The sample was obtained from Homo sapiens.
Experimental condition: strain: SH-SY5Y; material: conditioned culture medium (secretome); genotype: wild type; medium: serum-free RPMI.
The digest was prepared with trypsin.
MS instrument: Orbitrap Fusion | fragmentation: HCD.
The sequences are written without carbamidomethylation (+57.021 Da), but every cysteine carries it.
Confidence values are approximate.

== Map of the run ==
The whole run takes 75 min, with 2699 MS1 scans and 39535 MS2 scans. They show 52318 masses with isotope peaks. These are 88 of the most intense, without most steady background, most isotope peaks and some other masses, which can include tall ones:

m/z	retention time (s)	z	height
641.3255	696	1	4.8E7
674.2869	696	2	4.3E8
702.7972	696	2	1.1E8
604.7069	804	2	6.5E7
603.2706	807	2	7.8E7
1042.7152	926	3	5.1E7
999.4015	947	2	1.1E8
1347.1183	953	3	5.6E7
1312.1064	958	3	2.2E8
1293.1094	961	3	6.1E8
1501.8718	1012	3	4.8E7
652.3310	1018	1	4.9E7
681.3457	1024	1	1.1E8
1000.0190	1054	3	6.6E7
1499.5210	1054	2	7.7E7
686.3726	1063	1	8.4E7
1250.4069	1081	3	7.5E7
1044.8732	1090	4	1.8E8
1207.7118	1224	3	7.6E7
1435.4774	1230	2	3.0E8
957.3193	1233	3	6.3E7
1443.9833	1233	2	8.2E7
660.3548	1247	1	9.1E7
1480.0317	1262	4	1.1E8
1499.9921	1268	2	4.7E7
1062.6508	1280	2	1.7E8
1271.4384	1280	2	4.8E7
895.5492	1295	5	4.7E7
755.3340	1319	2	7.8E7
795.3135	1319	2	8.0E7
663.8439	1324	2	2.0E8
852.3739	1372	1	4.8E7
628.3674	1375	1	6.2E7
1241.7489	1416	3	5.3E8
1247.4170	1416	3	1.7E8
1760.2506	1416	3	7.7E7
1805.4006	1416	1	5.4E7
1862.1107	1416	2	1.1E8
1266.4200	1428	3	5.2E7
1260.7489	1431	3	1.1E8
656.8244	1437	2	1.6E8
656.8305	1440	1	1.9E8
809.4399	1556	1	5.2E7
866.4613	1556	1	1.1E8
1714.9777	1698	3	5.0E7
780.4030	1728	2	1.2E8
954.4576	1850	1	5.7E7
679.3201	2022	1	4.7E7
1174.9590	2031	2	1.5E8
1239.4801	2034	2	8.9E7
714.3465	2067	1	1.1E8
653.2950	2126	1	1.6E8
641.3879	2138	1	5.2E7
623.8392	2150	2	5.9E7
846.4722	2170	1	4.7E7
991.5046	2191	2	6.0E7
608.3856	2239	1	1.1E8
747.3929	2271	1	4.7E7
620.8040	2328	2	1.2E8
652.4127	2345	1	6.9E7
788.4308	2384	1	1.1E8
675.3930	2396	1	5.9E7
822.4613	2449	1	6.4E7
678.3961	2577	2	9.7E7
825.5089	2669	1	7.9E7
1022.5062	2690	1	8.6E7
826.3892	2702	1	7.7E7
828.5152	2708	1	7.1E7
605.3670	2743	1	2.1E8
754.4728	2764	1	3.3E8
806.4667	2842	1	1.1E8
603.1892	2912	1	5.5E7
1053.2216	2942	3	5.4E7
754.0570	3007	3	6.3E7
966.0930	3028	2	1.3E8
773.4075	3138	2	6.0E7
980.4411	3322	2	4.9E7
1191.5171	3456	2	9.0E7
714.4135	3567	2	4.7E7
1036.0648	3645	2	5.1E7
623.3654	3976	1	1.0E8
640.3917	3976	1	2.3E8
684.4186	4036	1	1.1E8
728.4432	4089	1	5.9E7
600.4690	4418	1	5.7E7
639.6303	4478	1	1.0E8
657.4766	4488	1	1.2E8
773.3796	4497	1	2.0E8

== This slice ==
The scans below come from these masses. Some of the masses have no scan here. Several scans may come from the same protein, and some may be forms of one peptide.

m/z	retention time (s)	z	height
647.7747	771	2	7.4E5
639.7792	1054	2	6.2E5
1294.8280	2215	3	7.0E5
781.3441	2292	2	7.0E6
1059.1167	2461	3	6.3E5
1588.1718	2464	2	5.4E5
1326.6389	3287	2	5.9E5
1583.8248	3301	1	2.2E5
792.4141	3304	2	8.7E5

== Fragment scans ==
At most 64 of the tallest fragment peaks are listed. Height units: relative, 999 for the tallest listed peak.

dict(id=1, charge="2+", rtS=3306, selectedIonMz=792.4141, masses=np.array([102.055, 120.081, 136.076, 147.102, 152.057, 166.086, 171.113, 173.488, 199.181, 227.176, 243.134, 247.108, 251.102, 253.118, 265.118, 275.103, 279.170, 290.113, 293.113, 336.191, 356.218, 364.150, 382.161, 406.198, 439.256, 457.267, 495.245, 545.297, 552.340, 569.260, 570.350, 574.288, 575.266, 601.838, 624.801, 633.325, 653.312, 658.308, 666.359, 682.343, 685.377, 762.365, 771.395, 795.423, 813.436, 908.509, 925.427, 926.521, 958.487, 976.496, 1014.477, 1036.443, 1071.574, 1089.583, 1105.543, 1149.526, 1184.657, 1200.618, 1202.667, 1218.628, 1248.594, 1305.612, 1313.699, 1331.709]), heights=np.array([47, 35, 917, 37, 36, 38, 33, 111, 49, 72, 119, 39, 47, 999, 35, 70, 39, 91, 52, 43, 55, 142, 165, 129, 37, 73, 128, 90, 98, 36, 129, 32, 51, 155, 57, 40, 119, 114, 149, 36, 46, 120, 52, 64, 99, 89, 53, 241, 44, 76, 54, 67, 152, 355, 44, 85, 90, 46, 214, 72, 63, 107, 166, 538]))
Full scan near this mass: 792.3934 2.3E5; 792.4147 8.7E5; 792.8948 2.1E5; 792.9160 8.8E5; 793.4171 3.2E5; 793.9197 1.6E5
Peak assignments: y2 +YA at 253.12 | y3 +E at 382.16 | y4 +L at 495.25 | y5 +Y at 658.31 | y6 +L at 771.40 | y8 +DQ at 1014.48 | b2 +LL at 227.18 | b3 +E at 356.22 | b4 +T at 457.27 | b5 +I at 570.35 | b6 +D at 685.38 | b7 +Q at 813.44 | b8 +L at 926.52 | b9 +Y at 1089.58 | b10 +L at 1202.67 | b11 +E at 1331.71 | y3-H2O at 364.15 | b4-H2O at 439.26 | b5-H2O at 552.34 | b7-H2O at 795.42 | b8-H2O at 908.51 | b9-H2O at 1071.57 | b10-H2O at 1184.66 | b11-H2O at 1313.70 | a2 at 199.18 | LE internal at 243.13 | EY-CO internal at 265.12 | EY-H2O internal at 275.10 | EY internal at 293.11 | YLE internal at 406.20 | YLEY internal at 569.26 | E immonium at 102.06 | Y immonium at 136.08
Interpretation: LLETIDQLYLEYA (prob. 0.99)

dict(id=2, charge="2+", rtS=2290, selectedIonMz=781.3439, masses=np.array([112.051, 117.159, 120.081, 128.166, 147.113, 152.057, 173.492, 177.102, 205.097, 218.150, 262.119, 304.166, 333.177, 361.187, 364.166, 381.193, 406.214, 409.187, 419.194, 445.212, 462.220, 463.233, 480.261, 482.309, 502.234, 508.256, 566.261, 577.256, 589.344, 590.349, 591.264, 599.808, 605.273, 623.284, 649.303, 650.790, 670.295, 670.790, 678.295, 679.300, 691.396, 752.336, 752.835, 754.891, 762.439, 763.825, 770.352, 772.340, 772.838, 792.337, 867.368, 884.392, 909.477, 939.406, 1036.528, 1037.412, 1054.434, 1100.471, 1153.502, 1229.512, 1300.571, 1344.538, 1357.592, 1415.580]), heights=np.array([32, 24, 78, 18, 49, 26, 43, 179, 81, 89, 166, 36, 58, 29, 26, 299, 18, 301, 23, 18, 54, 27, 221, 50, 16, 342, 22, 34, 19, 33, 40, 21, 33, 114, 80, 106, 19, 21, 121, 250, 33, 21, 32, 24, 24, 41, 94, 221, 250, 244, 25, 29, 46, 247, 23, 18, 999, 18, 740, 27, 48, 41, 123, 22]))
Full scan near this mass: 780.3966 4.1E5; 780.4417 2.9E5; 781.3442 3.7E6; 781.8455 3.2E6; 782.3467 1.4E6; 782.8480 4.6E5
Peak assignments: y1 +K at 147.11 | y2 +A at 218.15 | y3 +D at 333.18 | y4 +E at 462.22 | y5 +E at 591.26 | y6 +S at 678.30 | y7 +N at 792.34 | y8 +F at 939.41 | y9 +D at 1054.43 | y10 +V at 1153.50 | y10²⁺ at 577.26 | y11 +F at 1300.57 | y11²⁺ at 650.79 | y12 +G at 1357.59 | y12²⁺ at 679.30 | y13²⁺ +F at 752.84 | b2 +GF at 205.10 | b3 +G at 262.12 | b4 +F at 409.19 | b5 +V at 508.26 | b6 +D at 623.28 | b7 +F at 770.35 | b8 +N at 884.39 | b10 +SE at 1100.47 | b11 +E at 1229.51 | b12 +D at 1344.54 | b13 +A at 1415.58 | y9-NH3 at 1037.41 | y12-H2O²⁺ at 670.30 | y12-NH3²⁺ at 670.79 | b6-H2O at 605.27 | b7-H2O at 752.34 | b8-NH3 at 867.37 | a2 at 177.10 | a4 at 381.19 | a5 at 480.26 | precursor-H2O²⁺ at 772.34 | precursor-NH3²⁺ at 772.84 | GFV internal at 304.17 | GFVD internal at 419.19 | F immonium at 120.08
Interpretation: GFGFVDFNSEEDAK (prob. 0.99)

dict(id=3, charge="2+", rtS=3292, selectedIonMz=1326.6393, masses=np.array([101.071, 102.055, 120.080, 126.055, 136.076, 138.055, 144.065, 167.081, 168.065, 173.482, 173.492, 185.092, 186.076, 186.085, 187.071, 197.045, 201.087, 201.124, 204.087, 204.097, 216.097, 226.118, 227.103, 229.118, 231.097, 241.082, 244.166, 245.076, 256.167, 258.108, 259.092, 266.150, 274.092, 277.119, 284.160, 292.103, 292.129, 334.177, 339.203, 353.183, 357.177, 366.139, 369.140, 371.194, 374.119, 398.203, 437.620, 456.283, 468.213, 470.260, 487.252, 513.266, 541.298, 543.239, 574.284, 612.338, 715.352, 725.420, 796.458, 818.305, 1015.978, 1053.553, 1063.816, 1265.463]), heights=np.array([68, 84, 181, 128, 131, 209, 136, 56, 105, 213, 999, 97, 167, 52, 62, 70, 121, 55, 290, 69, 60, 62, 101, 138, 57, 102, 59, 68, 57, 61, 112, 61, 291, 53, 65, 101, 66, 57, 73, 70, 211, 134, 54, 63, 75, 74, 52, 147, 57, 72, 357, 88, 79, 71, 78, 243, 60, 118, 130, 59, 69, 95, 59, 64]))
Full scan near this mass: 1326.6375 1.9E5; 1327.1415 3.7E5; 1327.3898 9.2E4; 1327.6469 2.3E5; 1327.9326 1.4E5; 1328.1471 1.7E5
Peak assignments: y2 +NA at 204.10 | y5 +PSV at 487.25 | y6 +S at 574.28 | b2 +VE at 229.12 | b3 +Q at 357.18 | b4 +I at 470.26 | b5 +A at 541.30 | b6 +A at 612.34 | b7 +I at 725.42 | b8 +A at 796.46 | b10 +QE at 1053.55 | y2-NH3 at 187.07 | a2 at 201.12 | IAA internal at 256.17 | PSV-H2O internal at 266.15 | PSV internal at 284.16 | EQI-H2O internal at 353.18 | EQI internal at 371.19 | PSVN internal at 398.20 | Q immonium at 101.07 | E immonium at 102.06 | Y immonium at 136.08
Interpretation: VEQIAAIAQELNELDYYDSPSVNA (prob. 0.90)

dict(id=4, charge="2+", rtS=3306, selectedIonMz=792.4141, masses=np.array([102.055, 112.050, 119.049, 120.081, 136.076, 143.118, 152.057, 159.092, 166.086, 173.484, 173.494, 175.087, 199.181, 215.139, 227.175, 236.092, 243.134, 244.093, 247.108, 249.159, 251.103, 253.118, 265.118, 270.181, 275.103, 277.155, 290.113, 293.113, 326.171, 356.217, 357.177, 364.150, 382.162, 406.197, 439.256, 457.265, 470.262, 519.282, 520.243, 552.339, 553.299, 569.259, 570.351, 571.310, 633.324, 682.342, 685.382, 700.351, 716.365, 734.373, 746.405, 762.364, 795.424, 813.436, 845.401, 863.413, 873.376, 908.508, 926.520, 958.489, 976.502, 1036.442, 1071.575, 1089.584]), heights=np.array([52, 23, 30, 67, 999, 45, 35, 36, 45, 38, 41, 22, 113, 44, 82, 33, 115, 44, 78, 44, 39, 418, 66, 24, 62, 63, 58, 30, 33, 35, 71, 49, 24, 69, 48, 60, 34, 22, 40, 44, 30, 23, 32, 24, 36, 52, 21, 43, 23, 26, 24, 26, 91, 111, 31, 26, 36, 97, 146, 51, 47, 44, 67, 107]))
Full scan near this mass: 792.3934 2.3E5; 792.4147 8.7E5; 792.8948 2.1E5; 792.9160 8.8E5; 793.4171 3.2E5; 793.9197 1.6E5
Same precursor as scan 1 and at about the same time. Shared peaks include that scan's b4, b5, b6, b7, b8, b9, y2 and y3.
Peak assignments: y2 +YA at 253.12 | y3 +E at 382.16 | b2 +LL at 227.18 | b3 +E at 356.22 | b4 +T at 457.27 | b5 +I at 570.35 | b6 +D at 685.38 | b7 +Q at 813.44 | b8 +L at 926.52 | b9 +Y at 1089.58 | y3-H2O at 364.15 | b4-H2O at 439.26 | b5-H2O at 552.34 | b7-H2O at 795.42 | b8-H2O at 908.51 | b9-H2O at 1071.58 | a2 at 199.18 | TI internal at 215.14 | LE internal at 243.13 | DQ internal at 244.09 | LY-CO internal at 249.16 | EY-CO internal at 265.12 | EY-H2O internal at 275.10 | LY internal at 277.16 | EY internal at 293.11 | IDQ internal at 357.18 | YLE internal at 406.20 | IDQL internal at 470.26 | LYLE internal at 519.28 | DQLY internal at 520.24 | YLEY internal at 569.26 | E immonium at 102.06 | Y immonium at 136.08
Interpretation: LLETIDQLYLEYA (prob. 0.99)

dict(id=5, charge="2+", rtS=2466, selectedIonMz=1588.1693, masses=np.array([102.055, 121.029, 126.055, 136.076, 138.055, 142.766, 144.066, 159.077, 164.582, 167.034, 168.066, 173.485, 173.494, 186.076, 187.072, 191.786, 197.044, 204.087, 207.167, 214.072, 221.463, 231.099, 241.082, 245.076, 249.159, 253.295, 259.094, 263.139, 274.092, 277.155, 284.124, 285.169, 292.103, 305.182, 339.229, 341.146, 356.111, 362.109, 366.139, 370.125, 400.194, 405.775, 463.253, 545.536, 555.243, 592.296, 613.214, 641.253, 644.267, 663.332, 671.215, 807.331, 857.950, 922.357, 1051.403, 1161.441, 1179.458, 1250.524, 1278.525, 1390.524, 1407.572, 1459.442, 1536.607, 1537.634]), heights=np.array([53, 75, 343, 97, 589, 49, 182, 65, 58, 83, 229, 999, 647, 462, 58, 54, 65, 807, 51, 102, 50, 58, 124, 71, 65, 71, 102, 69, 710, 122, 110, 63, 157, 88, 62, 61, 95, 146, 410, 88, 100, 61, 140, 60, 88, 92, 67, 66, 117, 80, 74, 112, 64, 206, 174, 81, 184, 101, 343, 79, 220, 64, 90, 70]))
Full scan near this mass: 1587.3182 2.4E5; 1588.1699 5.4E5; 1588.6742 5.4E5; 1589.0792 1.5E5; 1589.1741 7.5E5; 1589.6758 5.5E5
Peak assignments: b2 +RQ at 285.17 | b3 +D at 400.19 | b5 +ED at 644.27 | b6 +Y at 807.33 | b7 +D at 922.36 | b8 +E at 1051.40 | b9 +Q at 1179.46 | b10 +V at 1278.53 | b11 +E at 1407.57 | b12 +E at 1536.61 | y1-H2O at 102.06 | b9-H2O at 1161.44 | Y immonium at 136.08
Interpretation: RQDEDYDEQVEESLQDEDDNDVYILT (prob. 0.90)

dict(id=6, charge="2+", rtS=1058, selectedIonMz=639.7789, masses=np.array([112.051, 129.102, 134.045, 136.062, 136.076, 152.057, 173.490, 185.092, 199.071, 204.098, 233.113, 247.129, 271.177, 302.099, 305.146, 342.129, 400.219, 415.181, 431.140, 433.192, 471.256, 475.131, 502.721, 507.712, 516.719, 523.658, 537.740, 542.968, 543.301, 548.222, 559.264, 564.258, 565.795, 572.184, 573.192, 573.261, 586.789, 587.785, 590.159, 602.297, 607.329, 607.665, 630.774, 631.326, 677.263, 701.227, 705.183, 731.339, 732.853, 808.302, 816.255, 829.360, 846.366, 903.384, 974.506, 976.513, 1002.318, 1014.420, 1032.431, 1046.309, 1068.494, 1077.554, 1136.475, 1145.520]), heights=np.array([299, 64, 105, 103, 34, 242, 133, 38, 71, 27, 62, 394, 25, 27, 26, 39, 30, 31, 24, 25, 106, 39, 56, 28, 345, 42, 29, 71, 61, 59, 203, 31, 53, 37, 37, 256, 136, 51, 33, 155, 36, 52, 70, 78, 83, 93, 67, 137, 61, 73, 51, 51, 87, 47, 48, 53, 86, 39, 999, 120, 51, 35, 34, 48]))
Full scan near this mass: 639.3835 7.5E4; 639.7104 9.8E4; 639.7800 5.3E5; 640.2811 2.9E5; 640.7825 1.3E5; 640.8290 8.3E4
Peak assignments: y1 +D at 134.05 | y2 +I at 247.13 | y4 +GE at 433.19 | y5 +D at 548.22 | y6 +E at 677.26 | y7 +M at 808.30 | y10 +KEA at 1136.48 | b3 +AAK at 271.18 | b4 +E at 400.22 | b5 +A at 471.26 | b6 +M at 602.30 | b7 +E at 731.34 | b8 +D at 846.37 | b9 +G at 903.38 | b10 +E at 1032.43 | b10²⁺ at 516.72 | b11 +I at 1145.52 | b11²⁺ at 573.26 | y4-H2O at 415.18 | b10-H2O at 1014.42 | b10-H2O²⁺ at 507.71 | b11-H2O²⁺ at 564.26 | precursor-H2O²⁺ at 630.77 | EDG internal at 302.10 | EDGE internal at 431.14
Interpretation: AAKEAMEDGEID (prob. 0.99)

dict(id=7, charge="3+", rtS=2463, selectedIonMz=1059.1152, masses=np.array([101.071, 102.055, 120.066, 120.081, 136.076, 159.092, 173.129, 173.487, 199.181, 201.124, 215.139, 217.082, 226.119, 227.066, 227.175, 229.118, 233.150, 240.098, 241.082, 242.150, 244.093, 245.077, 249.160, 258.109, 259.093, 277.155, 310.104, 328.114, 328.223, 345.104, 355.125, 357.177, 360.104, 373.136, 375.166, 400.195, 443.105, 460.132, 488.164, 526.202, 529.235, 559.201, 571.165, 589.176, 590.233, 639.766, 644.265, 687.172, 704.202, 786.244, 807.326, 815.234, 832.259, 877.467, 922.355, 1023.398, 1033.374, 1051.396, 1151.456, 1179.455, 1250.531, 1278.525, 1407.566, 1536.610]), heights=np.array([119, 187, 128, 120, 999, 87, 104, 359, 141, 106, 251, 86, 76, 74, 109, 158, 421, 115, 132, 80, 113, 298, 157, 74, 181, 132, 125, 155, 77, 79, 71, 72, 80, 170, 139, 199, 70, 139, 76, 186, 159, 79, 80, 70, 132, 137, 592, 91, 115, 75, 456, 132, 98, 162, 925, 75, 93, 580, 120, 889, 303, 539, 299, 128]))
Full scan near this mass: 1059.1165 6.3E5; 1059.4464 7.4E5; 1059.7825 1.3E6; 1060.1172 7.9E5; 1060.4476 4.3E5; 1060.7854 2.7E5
The same neutral mass as scan 5, at another charge and at about the same time. Recurring here: that scan's b5, b6, b7, b8, b9, b10, b11 and b12.
Peak assignments: y1 +T at 120.07 | y2 +L at 233.15 | b3 +RQD at 400.20 | b4 +E at 529.24 | b5 +D at 644.27 | b6 +Y at 807.33 | b7 +D at 922.36 | b8 +E at 1051.40 | b8²⁺ at 526.20 | b9 +Q at 1179.46 | b9²⁺ at 590.23 | b10 +V at 1278.53 | b10²⁺ at 639.77 | b11 +E at 1407.57 | b12 +E at 1536.61 | y1-H2O at 102.06 | y2-H2O at 215.14 | y3-H2O at 328.22 | a8 at 1023.40 | a9 at 1151.46 | a10 at 1250.53 | SL-CO internal at 173.13 | IL-CO internal at 199.18 | SL internal at 201.12 | ES internal at 217.08 | DE-H2O internal at 227.07 | IL internal at 227.18 | VE internal at 229.12 | EQ-H2O internal at 240.10 | EE-H2O internal at 241.08 | LQ internal at 242.15 | QD internal at 244.09 | DE internal at 245.08 | YI-CO internal at 249.16 | EQ internal at 258.11 | EE internal at 259.09 | YI internal at 277.16 | DDN internal at 345.10 | QDE-H2O internal at 355.13 | EQV internal at 357.18 | DED internal at 360.10 | QDE internal at 373.14 | DDND internal at 460.13 | QDED internal at 488.16 | Q immonium at 101.07 | Y immonium at 136.08
Interpretation: RQDEDYDEQVEESLQDEDDNDVYILT (prob. 0.90)

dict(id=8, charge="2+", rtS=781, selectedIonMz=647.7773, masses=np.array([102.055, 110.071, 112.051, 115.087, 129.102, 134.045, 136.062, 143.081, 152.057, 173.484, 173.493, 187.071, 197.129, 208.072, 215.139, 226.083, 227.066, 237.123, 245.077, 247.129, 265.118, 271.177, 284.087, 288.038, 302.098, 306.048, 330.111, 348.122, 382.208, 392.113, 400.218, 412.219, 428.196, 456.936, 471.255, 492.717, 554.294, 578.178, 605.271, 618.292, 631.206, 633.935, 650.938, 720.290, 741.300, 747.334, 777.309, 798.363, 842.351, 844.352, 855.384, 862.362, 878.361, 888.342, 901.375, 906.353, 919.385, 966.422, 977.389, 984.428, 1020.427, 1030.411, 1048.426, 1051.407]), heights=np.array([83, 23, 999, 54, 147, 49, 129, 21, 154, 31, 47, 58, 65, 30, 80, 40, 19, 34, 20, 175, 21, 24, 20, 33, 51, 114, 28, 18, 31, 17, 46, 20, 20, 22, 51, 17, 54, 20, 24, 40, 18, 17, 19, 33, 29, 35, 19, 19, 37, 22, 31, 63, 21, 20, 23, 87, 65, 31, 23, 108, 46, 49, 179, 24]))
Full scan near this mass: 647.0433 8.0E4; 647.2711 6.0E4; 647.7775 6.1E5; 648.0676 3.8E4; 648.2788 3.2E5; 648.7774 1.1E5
Relative to scan 6, the neutral mass is about 16.00 Da heavier. Shared peaks include that scan's b3, b4, b5, y1 and y2. Shifted by that mass: that scan's b6 to 618.29, b7 to 747.33, b8 to 862.36, b9 to 919.39, b10 to 1048.43.
Peak assignments: y1 +D at 134.05 | y2 +I at 247.13 | b2 +AA at 143.08 | b3 +K at 271.18 | b4 +E at 400.22 | b5 +A at 471.26 | b6 +M(+15.99) at 618.29 | b7 +E at 747.33 | b8 +D at 862.36 | b9 +G at 919.39 | b10 +E at 1048.43 | b4-H2O at 382.21 | b6-CH4SO at 554.29 | b8-CH4SO at 798.36 | b8-H2O at 844.35 | b9-CH4SO at 855.38 | b9-H2O at 901.38 | b10-CH4SO at 984.43 | b10-H2O at 1030.41 | a2 at 115.09 | a10 at 1020.43 | EDG-H2O internal at 284.09 | EDG internal at 302.10 | EAM(+15.99)-H2O internal at 330.11 | EAM(+15.99) internal at 348.12 | M(+15.99)ED internal at 392.11 | E immonium at 102.06
Interpretation: AAKEAM(+15.99)EDGEID (prob. 0.99)

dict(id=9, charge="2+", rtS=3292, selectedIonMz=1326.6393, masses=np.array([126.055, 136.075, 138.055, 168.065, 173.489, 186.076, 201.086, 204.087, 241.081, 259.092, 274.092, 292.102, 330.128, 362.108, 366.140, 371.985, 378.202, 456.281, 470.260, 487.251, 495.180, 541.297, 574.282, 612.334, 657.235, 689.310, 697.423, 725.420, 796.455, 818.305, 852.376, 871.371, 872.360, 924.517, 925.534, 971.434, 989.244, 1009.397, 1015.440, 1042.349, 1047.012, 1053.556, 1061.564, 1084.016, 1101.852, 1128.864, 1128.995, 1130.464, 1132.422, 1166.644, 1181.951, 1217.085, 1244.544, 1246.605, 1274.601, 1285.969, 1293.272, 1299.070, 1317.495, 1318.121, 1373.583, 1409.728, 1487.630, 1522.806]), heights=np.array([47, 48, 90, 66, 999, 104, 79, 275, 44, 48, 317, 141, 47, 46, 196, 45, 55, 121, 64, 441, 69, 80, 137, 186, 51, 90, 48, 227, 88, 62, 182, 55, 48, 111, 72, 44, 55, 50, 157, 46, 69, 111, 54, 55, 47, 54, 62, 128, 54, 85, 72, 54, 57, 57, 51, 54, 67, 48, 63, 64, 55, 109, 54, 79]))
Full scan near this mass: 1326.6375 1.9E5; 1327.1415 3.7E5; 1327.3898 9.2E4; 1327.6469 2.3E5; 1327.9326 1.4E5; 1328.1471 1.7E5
The same precursor as scan 3 and at about the same time. Recurring here: scan 3's b4, b5, b6, b7, b8, b10, y5 and y6.
Peak assignments: y5 at 487.25 | y6 +S at 574.28 | y7 +D at 689.31 | y8 +Y at 852.38 | y9 +Y at 1015.44 | y10 +D at 1130.46 | b4 at 470.26 | b5 +A at 541.30 | b6 +A at 612.33 | b7 +I at 725.42 | b8 +A at 796.46 | b9 +Q at 924.52 | b10 +E at 1053.56 | b11 +L at 1166.64 | b13 +NE at 1409.73 | b14 +L at 1522.81 | a7 at 697.42 | precursor-NH3²⁺ at 1318.12 | Y immonium at 136.08
Interpretation: VEQIAAIAQELNELDYYDSPSVNA (prob. 0.99)

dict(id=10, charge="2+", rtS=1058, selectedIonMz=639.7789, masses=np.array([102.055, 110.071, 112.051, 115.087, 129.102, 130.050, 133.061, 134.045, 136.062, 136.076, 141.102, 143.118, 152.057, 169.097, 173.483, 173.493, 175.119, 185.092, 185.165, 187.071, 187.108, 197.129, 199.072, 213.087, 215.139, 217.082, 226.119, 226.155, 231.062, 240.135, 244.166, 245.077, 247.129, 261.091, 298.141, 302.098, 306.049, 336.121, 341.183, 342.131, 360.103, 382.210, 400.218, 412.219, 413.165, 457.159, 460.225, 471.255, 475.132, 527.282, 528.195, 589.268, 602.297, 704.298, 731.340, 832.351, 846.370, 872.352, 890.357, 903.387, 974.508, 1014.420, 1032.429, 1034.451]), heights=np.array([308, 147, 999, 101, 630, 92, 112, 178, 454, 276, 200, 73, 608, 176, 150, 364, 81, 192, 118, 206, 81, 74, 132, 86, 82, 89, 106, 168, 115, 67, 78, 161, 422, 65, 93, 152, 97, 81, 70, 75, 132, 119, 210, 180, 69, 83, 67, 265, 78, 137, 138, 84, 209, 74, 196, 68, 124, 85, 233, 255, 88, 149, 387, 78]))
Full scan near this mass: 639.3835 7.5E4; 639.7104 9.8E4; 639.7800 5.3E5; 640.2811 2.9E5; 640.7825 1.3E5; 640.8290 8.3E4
Same precursor as scan 6 and at about the same time. The peaks in common include that scan's b5, b6, b7, b8, b9, b10, y1 and y2.
Peak assignments: y1 +D at 134.05 | y2 +I at 247.13 | b4 at 400.22 | b5 +A at 471.26 | b6 +M at 602.30 | b7 +E at 731.34 | b8 +D at 846.37 | b9 +G at 903.39 | b10 +E at 1032.43 | b4-H2O at 382.21 | b10-H2O at 1014.42 | a2 at 115.09 | EDG internal at 302.10 | KEAM internal at 460.23 | E immonium at 102.06
Interpretation: AAKEAMEDGEID (prob. 0.99)

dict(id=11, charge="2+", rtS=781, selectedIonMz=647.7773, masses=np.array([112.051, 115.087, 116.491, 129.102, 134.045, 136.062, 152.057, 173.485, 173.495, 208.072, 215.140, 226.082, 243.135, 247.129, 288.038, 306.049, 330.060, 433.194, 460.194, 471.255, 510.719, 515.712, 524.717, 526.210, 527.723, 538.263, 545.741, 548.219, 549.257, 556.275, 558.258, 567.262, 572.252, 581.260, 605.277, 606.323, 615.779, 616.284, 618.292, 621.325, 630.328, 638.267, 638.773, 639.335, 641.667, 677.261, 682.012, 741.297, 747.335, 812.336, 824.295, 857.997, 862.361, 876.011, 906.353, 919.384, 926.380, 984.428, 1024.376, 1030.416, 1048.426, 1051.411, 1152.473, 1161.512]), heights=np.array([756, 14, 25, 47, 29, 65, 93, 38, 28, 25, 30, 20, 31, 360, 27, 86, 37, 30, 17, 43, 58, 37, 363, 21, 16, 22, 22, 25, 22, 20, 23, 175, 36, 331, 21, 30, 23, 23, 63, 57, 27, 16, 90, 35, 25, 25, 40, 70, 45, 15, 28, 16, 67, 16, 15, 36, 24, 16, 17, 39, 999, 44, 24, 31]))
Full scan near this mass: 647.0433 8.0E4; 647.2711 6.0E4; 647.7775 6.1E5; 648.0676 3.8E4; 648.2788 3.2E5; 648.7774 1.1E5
The same precursor as scan 8 and at about the same time. Recurring here: scan 8's b5, b6, b7, b8, b9, b10, y1 and y2.
Peak assignments: y1 +D at 134.05 | y2 +I at 247.13 | y4 +GE at 433.19 | y5 +D at 548.22 | y6 +E at 677.26 | y7 +M(+15.99) at 824.30 | y9 +EA at 1024.38 | y10 +K at 1152.47 | b5 at 471.26 | b6 +M(+15.99) at 618.29 | b7 +E at 747.34 | b8 +D at 862.36 | b9 +G at 919.38 | b9²⁺ at 460.19 | b10 +E at 1048.43 | b10²⁺ at 524.72 | b11 +I at 1161.51 | b11²⁺ at 581.26 | b10-CH4SO at 984.43 | b10-H2O at 1030.42 | b10-H2O²⁺ at 515.71 | b11-H2O²⁺ at 572.25 | a2 at 115.09 | precursor-CH4SO²⁺ at 615.78 | precursor-H2O²⁺ at 638.77 | EI-CO internal at 215.14 | EI internal at 243.14 | precursor-CH4SO²⁺+i at 616.28
Interpretation: AAKEAM(+15.99)EDGEID (prob. 0.99)

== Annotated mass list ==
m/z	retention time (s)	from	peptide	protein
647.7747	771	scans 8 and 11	AAKEAM(+15.99)EDGEID	NCL
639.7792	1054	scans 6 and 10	AAKEAMEDGEID	NCL
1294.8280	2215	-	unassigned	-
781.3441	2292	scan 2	GFGFVDFNSEEDAK	NCL
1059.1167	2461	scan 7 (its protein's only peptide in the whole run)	RQDEDYDEQVEESLQDEDDNDVYILT	IPO5 (rests on one peptide)
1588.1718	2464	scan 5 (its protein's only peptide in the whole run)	RQDEDYDEQVEESLQDEDDNDVYILT	IPO5 (rests on one peptide)
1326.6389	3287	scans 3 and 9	VEQIAAIAQELNELDYYDSPSVNA	ACTN1
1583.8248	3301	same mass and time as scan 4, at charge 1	LLETIDQLYLEYA	ACTN1
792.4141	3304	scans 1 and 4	LLETIDQLYLEYA	ACTN1

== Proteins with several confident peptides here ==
- Scans 1, 3, 4 and 9: 2 peptides of Alpha-actinin-1 (ACTN1, P12814). These scans cover residues 451-474 and 503-515 of its 892 residues.
- Scans 2, 6, 8, 10 and 11: 2 peptides of Nucleolin (NCL, P19338). These scans cover residues 611-636 of its 710 residues.